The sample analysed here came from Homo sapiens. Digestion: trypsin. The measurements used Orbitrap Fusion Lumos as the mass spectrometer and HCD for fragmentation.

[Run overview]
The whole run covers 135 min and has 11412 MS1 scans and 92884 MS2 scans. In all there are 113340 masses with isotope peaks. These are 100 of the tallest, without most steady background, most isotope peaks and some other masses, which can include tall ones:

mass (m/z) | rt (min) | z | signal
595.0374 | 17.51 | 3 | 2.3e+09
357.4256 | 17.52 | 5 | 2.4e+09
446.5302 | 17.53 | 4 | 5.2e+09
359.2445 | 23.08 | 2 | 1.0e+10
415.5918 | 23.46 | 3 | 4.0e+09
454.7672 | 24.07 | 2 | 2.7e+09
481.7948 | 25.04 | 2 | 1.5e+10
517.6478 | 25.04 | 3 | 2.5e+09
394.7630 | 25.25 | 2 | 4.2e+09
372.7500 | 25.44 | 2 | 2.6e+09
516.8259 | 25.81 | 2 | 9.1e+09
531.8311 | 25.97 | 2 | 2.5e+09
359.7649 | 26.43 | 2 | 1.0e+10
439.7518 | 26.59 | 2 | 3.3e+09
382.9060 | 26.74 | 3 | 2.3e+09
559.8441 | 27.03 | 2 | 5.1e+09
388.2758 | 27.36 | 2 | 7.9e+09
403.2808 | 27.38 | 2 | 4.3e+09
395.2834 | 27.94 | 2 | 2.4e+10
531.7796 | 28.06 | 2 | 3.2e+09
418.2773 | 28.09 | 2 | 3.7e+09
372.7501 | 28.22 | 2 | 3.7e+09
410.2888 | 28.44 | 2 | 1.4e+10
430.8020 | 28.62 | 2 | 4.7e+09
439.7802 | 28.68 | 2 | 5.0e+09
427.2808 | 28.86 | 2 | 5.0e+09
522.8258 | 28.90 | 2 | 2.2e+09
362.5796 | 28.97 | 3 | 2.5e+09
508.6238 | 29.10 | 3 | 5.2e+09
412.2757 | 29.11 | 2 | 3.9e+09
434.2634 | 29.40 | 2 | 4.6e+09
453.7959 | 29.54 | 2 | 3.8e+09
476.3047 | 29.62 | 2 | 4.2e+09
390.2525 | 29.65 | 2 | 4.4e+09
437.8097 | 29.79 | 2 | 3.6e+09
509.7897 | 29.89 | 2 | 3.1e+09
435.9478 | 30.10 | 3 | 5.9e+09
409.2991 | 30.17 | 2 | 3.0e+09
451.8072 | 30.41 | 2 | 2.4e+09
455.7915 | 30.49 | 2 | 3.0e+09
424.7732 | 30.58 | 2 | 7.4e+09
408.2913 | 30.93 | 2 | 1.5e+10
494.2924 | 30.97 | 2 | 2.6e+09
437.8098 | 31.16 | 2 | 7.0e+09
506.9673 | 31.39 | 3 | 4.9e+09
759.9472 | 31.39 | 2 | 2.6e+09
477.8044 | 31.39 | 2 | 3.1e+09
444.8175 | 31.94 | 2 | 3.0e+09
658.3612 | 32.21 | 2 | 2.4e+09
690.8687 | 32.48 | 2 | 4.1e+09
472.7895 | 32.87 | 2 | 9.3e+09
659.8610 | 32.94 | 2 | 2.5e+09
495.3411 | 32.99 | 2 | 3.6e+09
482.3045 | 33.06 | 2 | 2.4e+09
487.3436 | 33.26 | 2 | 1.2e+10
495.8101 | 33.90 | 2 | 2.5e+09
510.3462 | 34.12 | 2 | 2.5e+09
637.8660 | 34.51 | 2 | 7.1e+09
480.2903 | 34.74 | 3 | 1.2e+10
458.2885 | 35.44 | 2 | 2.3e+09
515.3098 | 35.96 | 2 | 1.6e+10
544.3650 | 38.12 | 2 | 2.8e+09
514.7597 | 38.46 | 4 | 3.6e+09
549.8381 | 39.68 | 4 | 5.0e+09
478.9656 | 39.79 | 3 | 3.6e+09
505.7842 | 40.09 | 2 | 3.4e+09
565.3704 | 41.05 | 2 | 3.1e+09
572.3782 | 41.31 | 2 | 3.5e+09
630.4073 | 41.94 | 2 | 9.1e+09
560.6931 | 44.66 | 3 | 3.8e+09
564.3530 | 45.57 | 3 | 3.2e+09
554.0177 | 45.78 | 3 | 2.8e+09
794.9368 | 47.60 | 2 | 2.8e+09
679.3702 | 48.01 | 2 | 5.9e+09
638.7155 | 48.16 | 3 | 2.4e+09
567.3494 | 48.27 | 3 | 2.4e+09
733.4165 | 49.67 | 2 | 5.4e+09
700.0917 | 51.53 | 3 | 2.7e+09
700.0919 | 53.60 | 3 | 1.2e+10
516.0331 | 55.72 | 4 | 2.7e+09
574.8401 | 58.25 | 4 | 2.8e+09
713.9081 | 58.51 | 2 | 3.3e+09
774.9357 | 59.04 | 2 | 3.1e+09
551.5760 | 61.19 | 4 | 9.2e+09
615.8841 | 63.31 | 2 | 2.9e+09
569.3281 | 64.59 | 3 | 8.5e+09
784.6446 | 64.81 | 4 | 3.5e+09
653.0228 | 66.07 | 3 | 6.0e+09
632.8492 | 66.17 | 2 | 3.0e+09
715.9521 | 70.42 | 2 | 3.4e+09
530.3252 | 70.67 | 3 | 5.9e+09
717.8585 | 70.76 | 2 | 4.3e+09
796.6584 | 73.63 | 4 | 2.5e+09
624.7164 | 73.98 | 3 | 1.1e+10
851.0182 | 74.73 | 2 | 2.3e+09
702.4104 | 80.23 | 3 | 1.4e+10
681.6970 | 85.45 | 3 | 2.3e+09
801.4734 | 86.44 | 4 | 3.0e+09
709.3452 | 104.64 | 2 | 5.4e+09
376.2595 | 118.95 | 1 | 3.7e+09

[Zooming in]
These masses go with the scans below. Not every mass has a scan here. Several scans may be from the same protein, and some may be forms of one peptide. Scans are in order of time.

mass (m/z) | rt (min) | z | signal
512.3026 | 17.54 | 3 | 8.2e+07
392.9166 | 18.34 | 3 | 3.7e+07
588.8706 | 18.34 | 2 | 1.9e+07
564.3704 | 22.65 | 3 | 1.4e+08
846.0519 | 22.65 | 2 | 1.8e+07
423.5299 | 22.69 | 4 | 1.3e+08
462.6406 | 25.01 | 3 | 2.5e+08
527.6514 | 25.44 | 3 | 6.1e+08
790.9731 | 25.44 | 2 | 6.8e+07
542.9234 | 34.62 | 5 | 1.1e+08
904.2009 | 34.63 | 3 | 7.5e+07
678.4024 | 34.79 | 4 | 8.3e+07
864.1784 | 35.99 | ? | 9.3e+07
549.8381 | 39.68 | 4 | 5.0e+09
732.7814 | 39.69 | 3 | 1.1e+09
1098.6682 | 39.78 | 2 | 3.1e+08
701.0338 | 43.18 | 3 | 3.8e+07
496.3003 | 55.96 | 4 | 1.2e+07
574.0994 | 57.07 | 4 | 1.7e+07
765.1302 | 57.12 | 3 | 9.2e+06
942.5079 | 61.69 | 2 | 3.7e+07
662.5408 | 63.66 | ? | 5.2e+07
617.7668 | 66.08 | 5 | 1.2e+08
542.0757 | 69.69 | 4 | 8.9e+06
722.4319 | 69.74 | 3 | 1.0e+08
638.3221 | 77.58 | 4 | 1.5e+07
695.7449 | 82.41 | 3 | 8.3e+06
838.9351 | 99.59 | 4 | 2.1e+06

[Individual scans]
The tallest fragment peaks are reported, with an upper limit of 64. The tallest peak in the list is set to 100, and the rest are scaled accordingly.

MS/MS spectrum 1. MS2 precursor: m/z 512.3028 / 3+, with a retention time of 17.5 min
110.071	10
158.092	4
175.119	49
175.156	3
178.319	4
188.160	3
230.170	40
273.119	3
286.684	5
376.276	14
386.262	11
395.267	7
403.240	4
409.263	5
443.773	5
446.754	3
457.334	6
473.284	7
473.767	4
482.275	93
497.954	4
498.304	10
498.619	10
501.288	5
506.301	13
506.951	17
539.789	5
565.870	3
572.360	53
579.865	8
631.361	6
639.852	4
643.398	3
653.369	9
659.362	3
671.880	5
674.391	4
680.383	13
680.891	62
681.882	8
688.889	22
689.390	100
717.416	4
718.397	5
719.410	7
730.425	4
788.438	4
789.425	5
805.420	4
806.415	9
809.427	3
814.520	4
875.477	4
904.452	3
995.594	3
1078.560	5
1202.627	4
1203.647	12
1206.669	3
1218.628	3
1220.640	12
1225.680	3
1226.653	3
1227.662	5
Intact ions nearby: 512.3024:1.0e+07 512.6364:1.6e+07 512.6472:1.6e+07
Leading candidate: VK[TMT6plex]DASAK[TMT6plex]SDR [confident, 99%]
Identified fragments: y1 at 175.119; y5++ at 403.240; y6++ at 446.754; y7++ at 482.275; y8 at 1078.560; y8++ at 539.789; b2 at 457.334; b3 at 572.360; b3++ at 286.684; b4 at 643.398; b5 at 730.425; b7++ at 579.865; b9++ at 680.891; y1-NH3 at 158.092; y2-NH3 at 273.119; y6-NH3 at 875.477; p-H2O+++ at 506.301; internal K[TMT6plex]DAS at 631.361; tag ion at 230.170

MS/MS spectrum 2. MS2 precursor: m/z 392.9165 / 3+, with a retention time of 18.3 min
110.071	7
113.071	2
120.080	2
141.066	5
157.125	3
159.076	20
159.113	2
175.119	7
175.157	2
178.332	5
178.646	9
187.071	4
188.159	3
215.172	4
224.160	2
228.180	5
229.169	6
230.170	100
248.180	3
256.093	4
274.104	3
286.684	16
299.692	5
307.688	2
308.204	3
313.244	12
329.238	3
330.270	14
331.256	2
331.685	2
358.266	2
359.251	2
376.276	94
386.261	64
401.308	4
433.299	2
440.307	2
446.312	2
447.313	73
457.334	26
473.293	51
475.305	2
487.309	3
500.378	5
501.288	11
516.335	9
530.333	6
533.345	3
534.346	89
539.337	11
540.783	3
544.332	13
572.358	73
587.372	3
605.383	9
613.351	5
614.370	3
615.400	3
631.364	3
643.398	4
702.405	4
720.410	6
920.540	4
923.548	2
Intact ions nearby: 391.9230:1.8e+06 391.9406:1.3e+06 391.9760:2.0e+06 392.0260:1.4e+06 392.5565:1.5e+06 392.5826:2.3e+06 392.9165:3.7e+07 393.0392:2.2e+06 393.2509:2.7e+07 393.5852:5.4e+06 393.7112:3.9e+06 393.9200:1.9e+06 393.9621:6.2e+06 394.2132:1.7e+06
Relative to scan 1, this peptide measures about 358.16 Da lighter. The peaks in common include scan 1's b2, b3, b3++ and b4. Shifted by that mass, divided by the ion's charge: scan 1's y5++ to 224.160 (y2++ here), y8 to 720.410 (y5 here).
Leading candidate: VK[TMT6plex]DASAK[TMT6plex] [confident, 99%]
Identified fragments: y1 at 376.276; y2 at 447.313; y2++ at 224.160; y3 at 534.346; y4 at 605.383; y5 at 720.410; y6++ at 539.337; b2 at 457.334; b2++ at 229.169; b3 at 572.358; b3++ at 286.684; b4 at 643.398; y1-H2O at 358.266; y1-NH3 at 359.251; y3-H2O at 516.335; y4-H2O at 587.372; y5-H2O at 702.405; y6-H2O++ at 530.333; b2-NH3 at 440.307; a4 at 615.400; internal AS-H2O at 141.066; internal AS at 159.076; internal DA at 187.071; internal DAS-H2O at 256.093; internal DAS at 274.104; internal K[TMT6plex]D at 473.293; internal K[TMT6plex]DA at 544.332; internal K[TMT6plex]DAS at 631.364; tag ion at 230.170

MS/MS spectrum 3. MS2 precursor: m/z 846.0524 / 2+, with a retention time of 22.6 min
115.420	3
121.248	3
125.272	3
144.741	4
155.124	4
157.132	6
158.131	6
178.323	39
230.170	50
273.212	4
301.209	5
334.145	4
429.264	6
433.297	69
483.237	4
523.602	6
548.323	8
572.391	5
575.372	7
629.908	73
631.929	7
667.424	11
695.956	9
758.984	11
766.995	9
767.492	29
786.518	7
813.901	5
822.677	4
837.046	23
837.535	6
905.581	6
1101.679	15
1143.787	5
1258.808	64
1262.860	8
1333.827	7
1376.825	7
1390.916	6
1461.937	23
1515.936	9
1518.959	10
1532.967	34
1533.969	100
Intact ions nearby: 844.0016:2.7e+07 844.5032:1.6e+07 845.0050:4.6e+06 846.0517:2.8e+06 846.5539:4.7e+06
Leading candidate: [TMT6plex]-AQK[TMT6plex]K[TMT6plex]DGK[TMT6plex] [confident, 99%]
Identified fragments: y2 at 433.297; y3 at 548.323; y4 at 905.581; y5 at 1262.860; y5++ at 631.929; y6 at 1390.916; y6++ at 695.956; b1 at 301.209; b2 at 429.264; b3 at 786.518; b4 at 1143.787; b4++ at 572.391; b5 at 1258.808; b5++ at 629.908; a1 at 273.212; p-H2O++ at 837.046; p-NH3++ at 837.535; tag ion at 230.170

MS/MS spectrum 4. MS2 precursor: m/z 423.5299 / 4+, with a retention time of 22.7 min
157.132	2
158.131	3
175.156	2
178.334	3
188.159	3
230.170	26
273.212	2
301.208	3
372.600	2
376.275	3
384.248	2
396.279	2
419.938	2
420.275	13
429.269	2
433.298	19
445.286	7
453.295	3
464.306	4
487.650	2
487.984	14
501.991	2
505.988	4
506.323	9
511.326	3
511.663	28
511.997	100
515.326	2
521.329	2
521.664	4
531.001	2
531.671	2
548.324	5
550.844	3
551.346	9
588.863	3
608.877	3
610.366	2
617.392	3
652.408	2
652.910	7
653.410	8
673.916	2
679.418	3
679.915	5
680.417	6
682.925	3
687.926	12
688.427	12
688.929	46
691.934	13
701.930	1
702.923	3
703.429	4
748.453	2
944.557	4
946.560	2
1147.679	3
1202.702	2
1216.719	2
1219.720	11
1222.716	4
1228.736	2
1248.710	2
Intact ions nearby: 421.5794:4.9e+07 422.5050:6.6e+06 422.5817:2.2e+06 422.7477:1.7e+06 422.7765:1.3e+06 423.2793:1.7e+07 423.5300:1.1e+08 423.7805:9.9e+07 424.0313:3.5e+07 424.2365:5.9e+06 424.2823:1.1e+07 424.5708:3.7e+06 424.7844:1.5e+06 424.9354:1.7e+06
The same neutral mass as scan 3, at another charge and at about the same time. The peaks in common include that scan's b1, b2, y2 and y3.
Leading candidate: [TMT6plex]-AQK[TMT6plex]K[TMT6plex]DGK[TMT6plex] [fairly confident, 90%]
Identified fragments: y1 at 376.275; y2 at 433.298; y3 at 548.324; y4++ at 453.295; y6+++ at 464.306; b1 at 301.208; b2 at 429.269; b5+++ at 420.275; a1 at 273.212; tag ion at 230.170

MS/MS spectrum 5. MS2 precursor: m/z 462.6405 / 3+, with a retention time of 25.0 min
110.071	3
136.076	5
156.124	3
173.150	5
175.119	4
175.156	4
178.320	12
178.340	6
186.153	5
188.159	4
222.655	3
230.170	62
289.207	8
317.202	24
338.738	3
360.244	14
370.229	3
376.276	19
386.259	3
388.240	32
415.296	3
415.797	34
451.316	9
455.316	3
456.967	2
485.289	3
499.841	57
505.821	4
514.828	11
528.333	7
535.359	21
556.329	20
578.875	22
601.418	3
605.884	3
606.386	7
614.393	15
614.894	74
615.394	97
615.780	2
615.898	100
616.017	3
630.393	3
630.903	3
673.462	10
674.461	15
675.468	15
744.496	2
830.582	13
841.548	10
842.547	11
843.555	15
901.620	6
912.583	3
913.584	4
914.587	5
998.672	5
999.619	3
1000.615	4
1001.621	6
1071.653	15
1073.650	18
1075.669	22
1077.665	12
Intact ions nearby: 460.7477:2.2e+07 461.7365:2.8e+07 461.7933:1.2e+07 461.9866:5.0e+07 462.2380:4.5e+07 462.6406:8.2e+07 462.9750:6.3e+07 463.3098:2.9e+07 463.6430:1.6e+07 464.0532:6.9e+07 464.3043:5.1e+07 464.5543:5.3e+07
Leading candidate: [TMT6plex]-SAPAPK[TMT6plex]K[TMT6plex] [confident, 99%]
Identified fragments: y1 at 376.276; y3 at 830.582; y3++ at 415.797; y4 at 901.620; y4++ at 451.316; y5 at 998.672; y5++ at 499.841; y6++ at 535.359; b1 at 317.202; b2 at 388.240; b3 at 485.289; b4 at 556.329; b6++ at 505.821; b2-H2O at 370.229; a1 at 289.207; a2 at 360.244; a4 at 528.333; p-NH3+++ at 456.967; tag ion at 230.170

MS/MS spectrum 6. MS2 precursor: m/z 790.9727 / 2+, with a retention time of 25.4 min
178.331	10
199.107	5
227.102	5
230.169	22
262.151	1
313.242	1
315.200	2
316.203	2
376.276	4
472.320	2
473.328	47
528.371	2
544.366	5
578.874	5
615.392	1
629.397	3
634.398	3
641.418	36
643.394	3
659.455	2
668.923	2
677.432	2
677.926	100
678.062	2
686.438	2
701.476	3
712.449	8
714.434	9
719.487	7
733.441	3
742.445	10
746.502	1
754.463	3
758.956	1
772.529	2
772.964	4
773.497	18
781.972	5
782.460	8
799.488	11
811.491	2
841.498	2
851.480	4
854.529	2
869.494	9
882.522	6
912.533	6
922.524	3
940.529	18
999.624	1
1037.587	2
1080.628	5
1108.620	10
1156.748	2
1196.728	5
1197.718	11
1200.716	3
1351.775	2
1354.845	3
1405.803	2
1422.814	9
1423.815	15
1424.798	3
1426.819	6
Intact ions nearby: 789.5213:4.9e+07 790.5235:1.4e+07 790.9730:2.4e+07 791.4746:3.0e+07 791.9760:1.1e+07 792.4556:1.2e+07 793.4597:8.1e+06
Leading candidate: PEPTK[TMT6plex]SAPAPK[TMT6plex] [confident, 99%]
Identified fragments: y1 at 376.276; y2 at 473.328; y3 at 544.366; y4 at 641.418; y5 at 712.449; y6 at 799.488; y7 at 1156.748; y7++ at 578.874; y8++ at 629.397; y9 at 1354.845; y9++ at 677.926; y10++ at 742.445; b2 at 227.102; b5 at 782.460; b6 at 869.494; b7 at 940.529; b8 at 1037.587; b9 at 1108.620; y9-H2O++ at 668.923; y10-H2O++ at 733.441; b6-H2O at 851.480; b7-H2O at 922.524; a2 at 199.107; a5 at 754.463; a6 at 841.498; a7 at 912.533; a9 at 1080.628; p-H2O++ at 781.972; internal PTK[TMT6plex]S at 643.394; internal PTK[TMT6plex]SA at 714.434; internal PTK[TMT6plex]SAP at 811.491; tag ion at 230.169

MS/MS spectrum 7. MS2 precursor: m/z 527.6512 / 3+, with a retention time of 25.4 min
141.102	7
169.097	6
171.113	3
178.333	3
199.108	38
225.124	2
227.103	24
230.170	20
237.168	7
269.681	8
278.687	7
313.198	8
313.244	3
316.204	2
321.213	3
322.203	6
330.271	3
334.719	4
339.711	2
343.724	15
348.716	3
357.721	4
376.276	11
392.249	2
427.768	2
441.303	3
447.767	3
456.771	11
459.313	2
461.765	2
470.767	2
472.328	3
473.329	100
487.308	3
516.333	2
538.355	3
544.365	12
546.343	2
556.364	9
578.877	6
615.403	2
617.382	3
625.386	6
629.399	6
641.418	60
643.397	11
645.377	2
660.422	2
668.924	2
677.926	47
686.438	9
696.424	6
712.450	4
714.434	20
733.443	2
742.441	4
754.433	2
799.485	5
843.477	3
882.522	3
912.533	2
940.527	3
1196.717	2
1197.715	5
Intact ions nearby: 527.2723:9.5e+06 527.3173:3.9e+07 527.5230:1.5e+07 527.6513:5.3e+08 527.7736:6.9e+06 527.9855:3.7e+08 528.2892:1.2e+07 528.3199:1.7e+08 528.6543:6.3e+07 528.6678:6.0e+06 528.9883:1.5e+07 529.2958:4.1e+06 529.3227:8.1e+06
Same neutral mass as scan 6, in a different charge state and at about the same time. The peaks in common include scan 6's y3, y4, y5, y6, y7++, y8++, y9++ and y10++.
Leading candidate: PEPTK[TMT6plex]SAPAPK[TMT6plex] [confident, 99%]
Identified fragments: y1 at 376.276; y2 at 473.329; y2++ at 237.168; y3 at 544.365; y4 at 641.418; y4++ at 321.213; y5 at 712.450; y6 at 799.485; y7++ at 578.877; y8++ at 629.399; y9++ at 677.926; y10++ at 742.441; b2 at 227.103; b7 at 940.527; b7++ at 470.767; y9-H2O++ at 668.924; y10-H2O++ at 733.443; b7-H2O++ at 461.765; a2 at 199.108; a7 at 912.533; internal AP-CO at 141.102; internal AP at 169.097; internal TK[TMT6plex]-H2O at 441.303; internal TK[TMT6plex] at 459.313; internal K[TMT6plex]SA at 516.333; internal PTK[TMT6plex]-H2O at 538.355; internal TK[TMT6plex]S at 546.343; internal PTK[TMT6plex] at 556.364; internal TK[TMT6plex]SA at 617.382; internal PTK[TMT6plex]S at 643.397; internal PTK[TMT6plex]SA at 714.434; tag ion at 230.170

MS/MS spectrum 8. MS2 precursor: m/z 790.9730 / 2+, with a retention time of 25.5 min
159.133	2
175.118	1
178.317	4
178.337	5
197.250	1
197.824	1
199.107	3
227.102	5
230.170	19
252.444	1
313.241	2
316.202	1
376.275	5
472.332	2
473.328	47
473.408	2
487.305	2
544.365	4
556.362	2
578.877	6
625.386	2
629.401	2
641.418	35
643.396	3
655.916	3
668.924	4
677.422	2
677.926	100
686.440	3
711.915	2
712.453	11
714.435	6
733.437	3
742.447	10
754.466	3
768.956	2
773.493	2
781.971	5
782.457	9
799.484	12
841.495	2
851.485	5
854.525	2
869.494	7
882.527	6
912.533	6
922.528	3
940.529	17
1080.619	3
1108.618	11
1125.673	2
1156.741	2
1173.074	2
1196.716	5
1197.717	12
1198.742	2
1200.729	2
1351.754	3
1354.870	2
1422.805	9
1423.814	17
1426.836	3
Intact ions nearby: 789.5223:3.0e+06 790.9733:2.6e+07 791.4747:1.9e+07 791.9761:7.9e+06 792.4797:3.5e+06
The same neutral mass as scan 7, in a different charge state and at about the same time. Shared peaks include that scan's y3, y4, y5, y6, y7++, y8++, y9++ and y10++.
Leading candidate: PEPTK[TMT6plex]SAPAPK[TMT6plex] [confident, 99%]
Identified fragments: y1 at 376.275; y2 at 473.328; y3 at 544.365; y4 at 641.418; y5 at 712.453; y6 at 799.484; y7 at 1156.741; y7++ at 578.877; y8++ at 629.401; y9++ at 677.926; y10++ at 742.447; b2 at 227.102; b5 at 782.457; b6 at 869.494; b7 at 940.529; b9 at 1108.618; y9-H2O++ at 668.924; y10-H2O++ at 733.437; b6-H2O at 851.485; b7-H2O at 922.528; a2 at 199.107; a5 at 754.466; a6 at 841.495; a7 at 912.533; a9 at 1080.619; p-H2O++ at 781.971; internal PTK[TMT6plex] at 556.362; internal PTK[TMT6plex]S at 643.396; internal PTK[TMT6plex]SA at 714.435; tag ion at 230.170

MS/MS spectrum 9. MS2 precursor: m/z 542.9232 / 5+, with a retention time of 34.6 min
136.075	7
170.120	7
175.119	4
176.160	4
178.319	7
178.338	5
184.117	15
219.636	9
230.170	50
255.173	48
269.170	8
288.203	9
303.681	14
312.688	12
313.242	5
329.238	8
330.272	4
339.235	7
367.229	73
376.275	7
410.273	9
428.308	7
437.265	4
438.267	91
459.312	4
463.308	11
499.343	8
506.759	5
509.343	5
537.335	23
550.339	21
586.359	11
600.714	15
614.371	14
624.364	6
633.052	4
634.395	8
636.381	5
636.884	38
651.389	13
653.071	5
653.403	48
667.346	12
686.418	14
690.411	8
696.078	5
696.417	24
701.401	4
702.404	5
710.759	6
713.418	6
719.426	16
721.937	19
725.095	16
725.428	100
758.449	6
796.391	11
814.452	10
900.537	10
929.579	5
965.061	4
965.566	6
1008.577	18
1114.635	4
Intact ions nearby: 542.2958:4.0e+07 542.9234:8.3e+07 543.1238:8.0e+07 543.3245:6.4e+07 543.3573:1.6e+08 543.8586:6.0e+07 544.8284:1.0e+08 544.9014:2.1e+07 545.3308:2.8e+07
Leading candidate: [TMT6plex]-HAVSEGTK[TMT6plex]AVTK[TMT6plex]YTSSK[TMT6plex] [confident, 99%]
Identified fragments: y1 at 376.275; y2 at 463.308; y3 at 550.339; y4 at 651.389; y5 at 814.452; y6++ at 586.359; y7++ at 636.884; y8++ at 686.418; y9++ at 721.937; y10+++ at 600.714; y11+++ at 634.395; y12+++ at 653.403; y13+++ at 696.417; y14+++ at 725.428; y15+++ at 758.449; b1 at 367.229; b1++ at 184.117; b2 at 438.267; b2++ at 219.636; b3 at 537.335; b3++ at 269.170; b4 at 624.364; b4++ at 312.688; b12+++ at 633.052; y9-NH3++ at 713.418; b4-H2O++ at 303.681; a1 at 339.235; a2 at 410.273; a3 at 509.343; internal TK[TMT6plex] at 459.312; imm Y at 136.075; tag ion at 230.170

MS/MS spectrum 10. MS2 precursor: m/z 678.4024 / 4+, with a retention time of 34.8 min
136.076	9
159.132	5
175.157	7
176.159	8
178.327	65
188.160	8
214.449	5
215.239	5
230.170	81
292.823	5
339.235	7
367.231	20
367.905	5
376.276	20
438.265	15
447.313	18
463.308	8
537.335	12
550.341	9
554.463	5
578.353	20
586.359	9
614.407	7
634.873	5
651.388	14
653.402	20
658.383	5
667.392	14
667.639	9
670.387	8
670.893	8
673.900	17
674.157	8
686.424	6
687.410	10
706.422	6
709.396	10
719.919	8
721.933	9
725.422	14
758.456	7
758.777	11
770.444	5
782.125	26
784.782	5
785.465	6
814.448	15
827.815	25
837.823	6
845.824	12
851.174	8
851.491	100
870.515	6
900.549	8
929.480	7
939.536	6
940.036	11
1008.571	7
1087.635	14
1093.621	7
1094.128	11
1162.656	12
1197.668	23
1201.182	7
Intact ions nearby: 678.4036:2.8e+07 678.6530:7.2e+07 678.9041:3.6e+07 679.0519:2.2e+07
The same neutral mass as scan 9, in a different charge state and at about the same time. Shared peaks include that scan's y4, y5, y6++, y8++, y9++, y12+++, y14+++ and y15+++.
Leading candidate: [TMT6plex]-HAVSEGTK[TMT6plex]AVTK[TMT6plex]YTSSK[TMT6plex] [confident, 99%]
Identified fragments: y1 at 376.276; y2 at 463.308; y3 at 550.341; y4 at 651.388; y5 at 814.448; y6++ at 586.359; y8++ at 686.424; y9++ at 721.933; y10++ at 900.549; y12+++ at 653.402; y14++ at 1087.635; y14+++ at 725.422; y15+++ at 758.456; y16+++ at 782.125; b1 at 367.231; b2 at 438.265; b3 at 537.335; b8++ at 634.873; b9++ at 670.387; b10++ at 719.919; b11++ at 770.444; b13+++ at 687.410; a1 at 339.235; p-H2O++++ at 673.900; p-NH3++++ at 674.157; imm Y at 136.076; tag ion at 230.170; b9++ iso1 at 670.893

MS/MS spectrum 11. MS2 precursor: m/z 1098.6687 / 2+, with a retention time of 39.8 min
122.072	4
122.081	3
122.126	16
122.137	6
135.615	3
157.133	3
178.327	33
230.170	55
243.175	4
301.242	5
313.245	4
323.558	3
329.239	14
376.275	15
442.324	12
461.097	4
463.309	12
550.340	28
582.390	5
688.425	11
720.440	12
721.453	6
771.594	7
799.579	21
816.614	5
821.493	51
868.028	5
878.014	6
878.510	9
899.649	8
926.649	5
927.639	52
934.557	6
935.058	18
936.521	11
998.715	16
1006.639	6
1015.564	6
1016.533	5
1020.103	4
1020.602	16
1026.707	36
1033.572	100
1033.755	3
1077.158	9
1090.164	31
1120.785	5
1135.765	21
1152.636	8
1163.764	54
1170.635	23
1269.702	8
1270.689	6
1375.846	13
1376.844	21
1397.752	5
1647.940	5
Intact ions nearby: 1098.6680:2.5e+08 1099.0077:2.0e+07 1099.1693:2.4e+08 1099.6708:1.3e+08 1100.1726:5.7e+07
Leading candidate: [TMT6plex]-VLK[TMT6plex]QVHPDTGISSK[TMT6plex] [confident, 99%]
Identified fragments: y1 at 376.275; y2 at 463.309; y3 at 550.340; y5 at 720.440; y6 at 821.493; y7 at 936.521; y8 at 1033.572; y9 at 1170.635; y10 at 1269.702; y11 at 1397.752; y12++ at 878.014; y13++ at 934.557; b1 at 329.239; b2 at 442.324; b3 at 799.579; b4 at 927.639; b5 at 1026.707; b6 at 1163.764; b8 at 1375.846; b8++ at 688.425; y8-H2O at 1015.564; y8-NH3 at 1016.533; y9-H2O at 1152.636; a1 at 301.242; a3 at 771.594; a4 at 899.649; a5 at 998.715; a6 at 1135.765; p-NH3++ at 1090.164; tag ion at 230.170; y12++ iso1 at 878.510; b8 iso1 at 1376.844

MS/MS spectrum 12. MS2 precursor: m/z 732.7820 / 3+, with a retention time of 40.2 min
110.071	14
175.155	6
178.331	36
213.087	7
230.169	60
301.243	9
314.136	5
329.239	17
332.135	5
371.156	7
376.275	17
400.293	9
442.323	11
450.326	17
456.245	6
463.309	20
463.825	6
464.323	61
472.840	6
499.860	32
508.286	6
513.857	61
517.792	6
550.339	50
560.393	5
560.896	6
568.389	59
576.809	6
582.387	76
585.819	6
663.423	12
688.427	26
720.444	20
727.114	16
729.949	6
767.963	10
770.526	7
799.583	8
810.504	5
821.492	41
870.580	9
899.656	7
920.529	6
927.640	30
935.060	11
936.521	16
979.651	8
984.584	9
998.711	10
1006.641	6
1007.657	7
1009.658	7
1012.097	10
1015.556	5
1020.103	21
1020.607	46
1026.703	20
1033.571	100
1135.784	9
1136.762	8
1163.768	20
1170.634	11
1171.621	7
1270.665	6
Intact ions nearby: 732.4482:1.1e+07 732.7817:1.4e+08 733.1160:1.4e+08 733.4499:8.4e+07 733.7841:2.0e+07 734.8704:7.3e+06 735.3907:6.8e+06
Same neutral mass as scan 11, in a different charge state and at about the same time. Recurring here: scan 11's y1, y2, y3, y5, y6, y7, y8 and y9.
Leading candidate: [TMT6plex]-VLK[TMT6plex]QVHPDTGISSK[TMT6plex] [confident, 99%]
Identified fragments: y1 at 376.275; y2 at 463.309; y3 at 550.339; y4 at 663.423; y5 at 720.444; y6 at 821.492; y7 at 936.521; y8 at 1033.571; y9 at 1170.634; y9++ at 585.819; b1 at 329.239; b2 at 442.323; b3 at 799.583; b3++ at 400.293; b4 at 927.640; b4++ at 464.323; b5 at 1026.703; b5++ at 513.857; b6 at 1163.768; b6++ at 582.387; b8++ at 688.427; y8-H2O at 1015.556; y8-H2O++ at 508.286; y9-H2O++ at 576.809; b9-H2O++ at 729.949; a1 at 301.243; a5 at 998.711; p-NH3+++ at 727.114; internal PD at 213.087; internal PDT at 314.136; internal PDTG at 371.156; imm H at 110.071; tag ion at 230.169

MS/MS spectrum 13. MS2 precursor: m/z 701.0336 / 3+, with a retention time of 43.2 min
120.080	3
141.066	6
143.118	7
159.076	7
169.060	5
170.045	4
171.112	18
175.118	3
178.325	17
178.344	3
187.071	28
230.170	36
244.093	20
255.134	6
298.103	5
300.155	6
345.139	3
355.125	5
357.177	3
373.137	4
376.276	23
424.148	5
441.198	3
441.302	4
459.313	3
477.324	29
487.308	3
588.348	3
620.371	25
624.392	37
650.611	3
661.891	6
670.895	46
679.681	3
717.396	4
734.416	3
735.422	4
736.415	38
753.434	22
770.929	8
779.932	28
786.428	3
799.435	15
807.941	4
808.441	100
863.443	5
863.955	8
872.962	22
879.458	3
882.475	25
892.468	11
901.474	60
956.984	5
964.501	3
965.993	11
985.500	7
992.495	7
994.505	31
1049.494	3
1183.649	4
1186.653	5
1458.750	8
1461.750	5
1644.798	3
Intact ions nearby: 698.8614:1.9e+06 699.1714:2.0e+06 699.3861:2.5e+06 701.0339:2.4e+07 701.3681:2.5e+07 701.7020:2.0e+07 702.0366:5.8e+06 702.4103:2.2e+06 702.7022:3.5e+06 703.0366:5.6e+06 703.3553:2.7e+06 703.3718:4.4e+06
Leading candidate: LGEGEGSMTK[TMT6plex]EEFTK[TMT6plex] [confident, 99%]
Identified fragments: y1 at 376.276; y2 at 477.324; y3 at 624.392; y4 at 753.434; y5 at 882.475; y6++ at 620.371; y7++ at 670.895; y8++ at 736.415; y9++ at 779.932; y10++ at 808.441; y11++ at 872.962; y12++ at 901.474; y13++ at 965.993; y14++ at 994.505; b2 at 171.112; b3 at 300.155; b4 at 357.177; y2-H2O at 459.313; y4-H2O at 735.422; y7-H2O++ at 661.891; y9-H2O++ at 770.929; y10-H2O++ at 799.435; y11-H2O++ at 863.955; y12-H2O++ at 892.468; y13-H2O++ at 956.984; y14-H2O++ at 985.500; a2 at 143.118; internal GE-CO at 159.076; internal GE-H2O at 169.060; internal GE at 187.071; internal GEG at 244.093; internal GEGE at 373.137; internal K[TMT6plex]E at 487.308; internal TK[TMT6plex]EE at 717.396; imm F at 120.080; tag ion at 230.170

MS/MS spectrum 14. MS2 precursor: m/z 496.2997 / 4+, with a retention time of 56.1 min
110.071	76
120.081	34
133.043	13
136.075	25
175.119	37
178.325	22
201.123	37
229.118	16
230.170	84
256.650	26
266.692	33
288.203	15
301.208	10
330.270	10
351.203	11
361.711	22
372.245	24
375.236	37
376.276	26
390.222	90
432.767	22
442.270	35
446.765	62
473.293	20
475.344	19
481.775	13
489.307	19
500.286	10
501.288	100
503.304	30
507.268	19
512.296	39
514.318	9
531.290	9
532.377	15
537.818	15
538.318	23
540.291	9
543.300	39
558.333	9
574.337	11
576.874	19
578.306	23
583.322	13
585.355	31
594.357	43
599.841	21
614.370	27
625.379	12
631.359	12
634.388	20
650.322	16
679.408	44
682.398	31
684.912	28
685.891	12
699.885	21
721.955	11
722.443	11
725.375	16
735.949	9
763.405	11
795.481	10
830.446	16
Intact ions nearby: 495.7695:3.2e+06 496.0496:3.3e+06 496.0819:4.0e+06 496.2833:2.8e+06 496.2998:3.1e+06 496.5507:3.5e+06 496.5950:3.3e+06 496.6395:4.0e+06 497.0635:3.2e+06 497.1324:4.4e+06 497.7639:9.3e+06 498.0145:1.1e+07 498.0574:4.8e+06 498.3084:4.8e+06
Leading candidate: [TMT6plex]-AAEITDK[TMT6plex]LGLHSLR [confident, 99%]
Identified fragments: y1 at 175.119; y2 at 288.203; y3 at 375.236; y4 at 512.296; y4++ at 256.650; y5 at 625.379; y6 at 682.398; y7 at 795.481; y8++ at 576.874; y9++ at 634.388; y10++ at 684.912; b1 at 301.208; b2 at 372.245; b3 at 501.288; b4 at 614.370; b6 at 830.446; b7++ at 594.357; b9++ at 679.408; b10++ at 735.949; b7-H2O++ at 585.355; a3 at 473.293; internal SL at 201.123; internal TDK[TMT6plex] at 574.337; imm H at 110.071; tag ion at 230.170

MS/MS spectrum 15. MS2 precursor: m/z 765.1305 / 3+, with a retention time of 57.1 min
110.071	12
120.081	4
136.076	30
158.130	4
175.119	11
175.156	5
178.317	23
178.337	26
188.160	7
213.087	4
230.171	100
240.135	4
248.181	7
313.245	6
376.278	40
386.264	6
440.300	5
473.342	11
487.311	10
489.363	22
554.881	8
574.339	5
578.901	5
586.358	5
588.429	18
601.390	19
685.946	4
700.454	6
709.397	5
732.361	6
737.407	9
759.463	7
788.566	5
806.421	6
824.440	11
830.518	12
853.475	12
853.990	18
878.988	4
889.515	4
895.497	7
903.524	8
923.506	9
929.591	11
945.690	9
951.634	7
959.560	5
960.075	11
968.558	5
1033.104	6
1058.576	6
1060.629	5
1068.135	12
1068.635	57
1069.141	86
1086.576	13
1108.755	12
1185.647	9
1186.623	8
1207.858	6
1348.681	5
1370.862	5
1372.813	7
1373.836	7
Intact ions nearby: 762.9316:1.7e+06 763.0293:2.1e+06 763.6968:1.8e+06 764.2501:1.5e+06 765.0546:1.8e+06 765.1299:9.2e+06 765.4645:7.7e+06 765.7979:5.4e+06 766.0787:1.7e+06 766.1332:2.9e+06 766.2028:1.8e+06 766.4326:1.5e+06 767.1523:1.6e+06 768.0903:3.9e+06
Leading candidate: K[TMT6plex]ESYSVYVYK[TMT6plex]VLK[TMT6plex] [fairly confident, 90%] / [TMT6plex]-KESYSVYVYK[TMT6plex]VLK[TMT6plex] [doubtful, 5%]
The fragments leave the site open.
Identified fragments (best match): y1 at 376.278; y2 at 489.363; y3 at 588.429; y4 at 945.690; y4++ at 473.342; y5 at 1108.755; y5++ at 554.881; y7++ at 685.946; y12++ at 968.558; b2 at 487.311; b3 at 574.339; b4 at 737.407; b5 at 824.440; b6 at 923.506; b7 at 1086.576; b8 at 1185.647; b10++ at 853.475; b12++ at 959.560; b5-H2O at 806.421; a7 at 1058.576; p-NH3+++ at 759.463; imm Y at 136.076; tag ion at 230.171

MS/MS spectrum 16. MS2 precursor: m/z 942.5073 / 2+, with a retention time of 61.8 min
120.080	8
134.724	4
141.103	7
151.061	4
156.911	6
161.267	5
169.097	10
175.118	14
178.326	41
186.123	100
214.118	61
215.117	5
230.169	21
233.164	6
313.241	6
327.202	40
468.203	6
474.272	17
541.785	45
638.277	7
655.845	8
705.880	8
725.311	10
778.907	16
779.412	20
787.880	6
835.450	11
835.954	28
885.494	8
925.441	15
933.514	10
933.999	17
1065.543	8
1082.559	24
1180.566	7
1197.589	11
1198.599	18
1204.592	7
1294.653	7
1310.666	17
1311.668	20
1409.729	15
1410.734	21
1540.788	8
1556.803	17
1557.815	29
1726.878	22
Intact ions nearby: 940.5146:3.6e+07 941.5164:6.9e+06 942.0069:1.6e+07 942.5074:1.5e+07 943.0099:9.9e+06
Leading candidate: unassigned

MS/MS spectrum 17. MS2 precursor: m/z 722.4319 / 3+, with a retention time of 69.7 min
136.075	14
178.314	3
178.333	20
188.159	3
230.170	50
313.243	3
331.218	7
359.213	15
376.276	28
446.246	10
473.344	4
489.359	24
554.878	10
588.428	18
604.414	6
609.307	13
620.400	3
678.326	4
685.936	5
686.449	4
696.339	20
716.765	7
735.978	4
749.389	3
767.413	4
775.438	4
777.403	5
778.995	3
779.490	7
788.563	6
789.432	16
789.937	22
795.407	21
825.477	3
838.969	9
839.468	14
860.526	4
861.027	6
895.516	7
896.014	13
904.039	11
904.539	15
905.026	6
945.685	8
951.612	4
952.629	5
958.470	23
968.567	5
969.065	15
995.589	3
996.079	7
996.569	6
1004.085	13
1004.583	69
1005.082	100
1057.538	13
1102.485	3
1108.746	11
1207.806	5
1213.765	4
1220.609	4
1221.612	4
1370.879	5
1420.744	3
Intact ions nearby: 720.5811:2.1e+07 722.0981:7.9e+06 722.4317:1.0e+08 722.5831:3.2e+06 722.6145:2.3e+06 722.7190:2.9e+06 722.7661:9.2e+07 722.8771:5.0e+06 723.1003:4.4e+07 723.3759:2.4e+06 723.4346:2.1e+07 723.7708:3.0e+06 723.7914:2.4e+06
Against scan 15, this peptide measures about 128.10 Da lighter. Recurring here: that scan's y1, y2, y3, y4, y4++, y5, y5++ and y7++. Shifted by that mass: that scan's b2 to 359.213 (b1 here), b3 to 446.246 (b2 here), b4 to 609.307 (b3 here), b5 to 696.339 (b4 here), b6 to 795.407 (b5 here).
Leading candidate: [TMT6plex]-ESYSVYVYK[TMT6plex]VLK[TMT6plex] [confident, 99%]
Identified fragments: y1 at 376.276; y2 at 489.359; y3 at 588.428; y4 at 945.685; y4++ at 473.344; y5 at 1108.746; y5++ at 554.878; y6 at 1207.806; y6++ at 604.414; y7 at 1370.879; y7++ at 685.936; y9++ at 778.995; y10++ at 860.526; y11++ at 904.039; b1 at 359.213; b2 at 446.246; b3 at 609.307; b4 at 696.339; b5 at 795.407; b6 at 958.470; b7 at 1057.538; b8 at 1220.609; b9++ at 789.432; b10++ at 838.969; b11++ at 895.516; b4-H2O at 678.326; b5-H2O at 777.403; a1 at 331.218; a5 at 767.413; p-NH3+++ at 716.765; internal VYK[TMT6plex] at 620.400; imm Y at 136.075; tag ion at 230.170; b9++ iso1 at 789.937; b10++ iso1 at 839.468; y10++ iso1 at 861.027; b11++ iso1 at 896.014; y11++ iso1 at 904.539; b8 iso1 at 1221.612

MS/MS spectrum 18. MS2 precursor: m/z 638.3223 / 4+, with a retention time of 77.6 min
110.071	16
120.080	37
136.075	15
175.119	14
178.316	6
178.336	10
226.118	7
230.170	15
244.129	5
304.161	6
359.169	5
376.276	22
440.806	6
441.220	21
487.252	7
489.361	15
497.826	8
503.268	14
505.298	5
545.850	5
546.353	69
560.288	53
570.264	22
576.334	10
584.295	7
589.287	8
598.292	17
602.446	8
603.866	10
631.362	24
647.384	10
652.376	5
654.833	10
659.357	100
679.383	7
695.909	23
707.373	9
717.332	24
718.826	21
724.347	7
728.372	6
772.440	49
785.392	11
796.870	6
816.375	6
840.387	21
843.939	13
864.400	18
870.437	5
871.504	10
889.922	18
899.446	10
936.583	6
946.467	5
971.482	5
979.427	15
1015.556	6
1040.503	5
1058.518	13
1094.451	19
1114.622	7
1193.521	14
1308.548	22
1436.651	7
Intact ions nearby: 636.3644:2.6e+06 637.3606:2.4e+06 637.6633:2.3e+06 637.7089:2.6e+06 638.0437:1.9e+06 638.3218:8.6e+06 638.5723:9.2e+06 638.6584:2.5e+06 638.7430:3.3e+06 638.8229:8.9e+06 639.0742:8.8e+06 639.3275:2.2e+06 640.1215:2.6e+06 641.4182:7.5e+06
Leading candidate: SADGVIVSGVK[TMT6plex]DVDDFFEHER [confident, 99%]
Identified fragments: y1 at 175.119; y2 at 304.161; y3 at 441.220; y4 at 570.264; y5 at 717.332; y5++ at 359.169; y6 at 864.400; y7 at 979.427; y8 at 1094.451; y9 at 1193.521; y10 at 1308.548; b12++ at 679.383; b15++ at 843.939; internal VSG-H2O at 226.118; internal VSG at 244.129; imm H at 110.071; imm F at 120.080; tag ion at 230.170

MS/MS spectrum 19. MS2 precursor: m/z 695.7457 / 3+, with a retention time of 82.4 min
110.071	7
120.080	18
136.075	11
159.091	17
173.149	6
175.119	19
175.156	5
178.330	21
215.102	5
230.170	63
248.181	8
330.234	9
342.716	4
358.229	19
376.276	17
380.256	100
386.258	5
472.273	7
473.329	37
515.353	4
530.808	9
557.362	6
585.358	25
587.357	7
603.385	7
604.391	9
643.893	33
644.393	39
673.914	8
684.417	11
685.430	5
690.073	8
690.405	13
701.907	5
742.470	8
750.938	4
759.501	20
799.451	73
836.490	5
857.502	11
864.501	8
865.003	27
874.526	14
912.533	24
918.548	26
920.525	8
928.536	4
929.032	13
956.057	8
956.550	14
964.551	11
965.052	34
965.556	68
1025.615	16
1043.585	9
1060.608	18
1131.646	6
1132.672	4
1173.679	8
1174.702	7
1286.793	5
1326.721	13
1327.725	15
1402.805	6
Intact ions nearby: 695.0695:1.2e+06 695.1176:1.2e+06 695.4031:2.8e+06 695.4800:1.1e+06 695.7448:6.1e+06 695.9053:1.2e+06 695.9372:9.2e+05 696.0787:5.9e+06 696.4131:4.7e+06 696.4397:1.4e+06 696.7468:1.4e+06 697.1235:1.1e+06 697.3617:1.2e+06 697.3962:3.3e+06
Leading candidate: [TMT6plex]-QGGLVDLLWDGGLK[TMT6plex]R [confident, 99%]
Identified fragments: y1 at 175.119; y5 at 759.501; y5++ at 380.256; y6 at 874.526; y7 at 1060.608; y7++ at 530.808; y8 at 1173.679; y8++ at 587.357; y9++ at 643.893; y11++ at 750.938; y14++ at 864.501; b1 at 358.229; b3 at 472.273; b4 at 585.358; b5 at 684.417; b6 at 799.451; b7 at 912.533; b8 at 1025.615; b10 at 1326.721; b14++ at 956.057; y2-NH3 at 515.353; y5-NH3 at 742.470; y6-NH3 at 857.502; y7-NH3 at 1043.585; a1 at 330.234; a4 at 557.362; p-NH3+++ at 690.073; internal VD at 215.102; imm W at 159.091; tag ion at 230.170; y9++ iso1 at 644.393; p-NH3+++ iso1 at 690.405; b10 iso1 at 1327.725

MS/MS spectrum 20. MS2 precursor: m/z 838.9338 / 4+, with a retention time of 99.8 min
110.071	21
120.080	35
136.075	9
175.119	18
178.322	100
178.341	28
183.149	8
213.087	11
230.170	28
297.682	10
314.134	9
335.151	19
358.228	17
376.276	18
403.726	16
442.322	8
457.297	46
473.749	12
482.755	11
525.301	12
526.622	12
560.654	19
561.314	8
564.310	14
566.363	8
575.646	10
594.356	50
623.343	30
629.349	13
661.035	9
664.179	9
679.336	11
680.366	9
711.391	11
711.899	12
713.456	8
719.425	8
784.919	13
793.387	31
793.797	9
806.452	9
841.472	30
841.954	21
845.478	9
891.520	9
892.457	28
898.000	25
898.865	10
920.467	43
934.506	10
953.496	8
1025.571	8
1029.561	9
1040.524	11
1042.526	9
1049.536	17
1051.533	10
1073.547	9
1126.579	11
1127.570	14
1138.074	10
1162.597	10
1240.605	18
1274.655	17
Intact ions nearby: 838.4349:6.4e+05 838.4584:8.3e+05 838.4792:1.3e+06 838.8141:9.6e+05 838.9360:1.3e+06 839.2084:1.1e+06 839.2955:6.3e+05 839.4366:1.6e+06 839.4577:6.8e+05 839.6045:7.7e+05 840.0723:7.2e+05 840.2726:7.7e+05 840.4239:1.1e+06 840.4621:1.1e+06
Leading candidate: [TMT6plex]-QVHPDTGISSK[TMT6plex]AMGIMNSFVNDIFER with an M+1 precursor [fairly confident, 95%]
Identified fragments: y1 at 175.119; y4 at 564.310; y5 at 679.336; y6 at 793.387; y7 at 892.457; y10 at 1240.605; y18++ at 1138.074; b1 at 358.228; b2 at 457.297; b3 at 594.356; b3++ at 297.682; b5++ at 403.726; b7++ at 482.755; b12+++ at 560.654; b14++ at 934.506; b14+++ at 623.343; b15+++ at 661.035; y16-NH3++ at 1042.526; b7-H2O++ at 473.749; a3 at 566.363; internal PD at 213.087; internal PDT at 314.134; imm H at 110.071; imm F at 120.080; tag ion at 230.170

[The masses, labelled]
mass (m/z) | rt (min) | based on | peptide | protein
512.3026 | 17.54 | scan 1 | VK[TMT6plex]DASAK[TMT6plex]SDR | SNX6
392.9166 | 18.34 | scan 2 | VK[TMT6plex]DASAK[TMT6plex] | SNX6
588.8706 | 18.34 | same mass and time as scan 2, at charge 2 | VK[TMT6plex]DASAK[TMT6plex] | SNX6
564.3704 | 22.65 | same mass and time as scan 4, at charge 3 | [TMT6plex]-AQK[TMT6plex]K[TMT6plex]DGK[TMT6plex] | H2BC5 (or a close relative)
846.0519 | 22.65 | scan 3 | [TMT6plex]-AQK[TMT6plex]K[TMT6plex]DGK[TMT6plex] | H2BC5 (or a close relative)
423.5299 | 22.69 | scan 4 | [TMT6plex]-AQK[TMT6plex]K[TMT6plex]DGK[TMT6plex] | H2BC5 (or a close relative)
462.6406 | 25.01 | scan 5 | [TMT6plex]-SAPAPK[TMT6plex]K[TMT6plex] | H2BC5 (or a close relative)
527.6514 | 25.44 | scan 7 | PEPTK[TMT6plex]SAPAPK[TMT6plex] | H2BC5
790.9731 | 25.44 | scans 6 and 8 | PEPTK[TMT6plex]SAPAPK[TMT6plex] | H2BC5
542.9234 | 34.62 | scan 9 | [TMT6plex]-HAVSEGTK[TMT6plex]AVTK[TMT6plex]YTSSK[TMT6plex] | H2BC5 (or a close relative)
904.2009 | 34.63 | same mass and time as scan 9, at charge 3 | [TMT6plex]-HAVSEGTK[TMT6plex]AVTK[TMT6plex]YTSSK[TMT6plex] | H2BC5 (or a close relative)
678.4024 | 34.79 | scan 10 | [TMT6plex]-HAVSEGTK[TMT6plex]AVTK[TMT6plex]YTSSK[TMT6plex] | H2BC5 (or a close relative)
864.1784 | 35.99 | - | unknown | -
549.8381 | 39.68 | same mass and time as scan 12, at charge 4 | [TMT6plex]-VLK[TMT6plex]QVHPDTGISSK[TMT6plex] | H2BC5 (or a close relative)
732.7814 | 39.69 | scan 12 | [TMT6plex]-VLK[TMT6plex]QVHPDTGISSK[TMT6plex] | H2BC5 (or a close relative)
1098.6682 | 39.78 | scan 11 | [TMT6plex]-VLK[TMT6plex]QVHPDTGISSK[TMT6plex] | H2BC5 (or a close relative)
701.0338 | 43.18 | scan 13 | LGEGEGSMTK[TMT6plex]EEFTK[TMT6plex] | SNX6
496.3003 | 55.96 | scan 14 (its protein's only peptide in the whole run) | [TMT6plex]-AAEITDK[TMT6plex]LGLHSLR | ARF1 (or a close relative) (rests on one peptide)
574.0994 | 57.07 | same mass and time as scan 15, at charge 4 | K[TMT6plex]ESYSVYVYK[TMT6plex]VLK[TMT6plex] (site uncertain) | H2BC5 (or a close relative)
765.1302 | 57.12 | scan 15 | K[TMT6plex]ESYSVYVYK[TMT6plex]VLK[TMT6plex] (site uncertain) | H2BC5 (or a close relative)
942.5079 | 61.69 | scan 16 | unknown | -
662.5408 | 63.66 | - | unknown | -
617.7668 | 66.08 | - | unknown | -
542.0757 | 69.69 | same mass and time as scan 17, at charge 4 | [TMT6plex]-ESYSVYVYK[TMT6plex]VLK[TMT6plex] | H2BC5 (or a close relative)
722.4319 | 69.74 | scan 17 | [TMT6plex]-ESYSVYVYK[TMT6plex]VLK[TMT6plex] | H2BC5 (or a close relative)
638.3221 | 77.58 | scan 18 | SADGVIVSGVK[TMT6plex]DVDDFFEHER | SNX6
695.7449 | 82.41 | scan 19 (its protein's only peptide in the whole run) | [TMT6plex]-QGGLVDLLWDGGLK[TMT6plex]R | GPAT4 (rests on one peptide)
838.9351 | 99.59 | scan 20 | [TMT6plex]-QVHPDTGISSK[TMT6plex]AMGIMNSFVNDIFER with an M+1 precursor | H2BC5 (or a close relative)

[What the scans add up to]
- Scans 1, 2, 13 and 18: 4 peptides of Sorting nexin-6 (SNX6, Q9UNH7). These scans cover residues 110-124, 194-214 and 224-233 of its 406 residues.
- Scans 3, 4, 5, 6, 7, 8, 9, 10, 11, 12, 15, 17 and 20: 8 peptides of Histone H2B type 1-D (H2BC5, P58876). These scans cover residues 2-13, 22-28, 35-73 and 110-126 of its 126 residues. 7 of the peptides could also come from a close relative.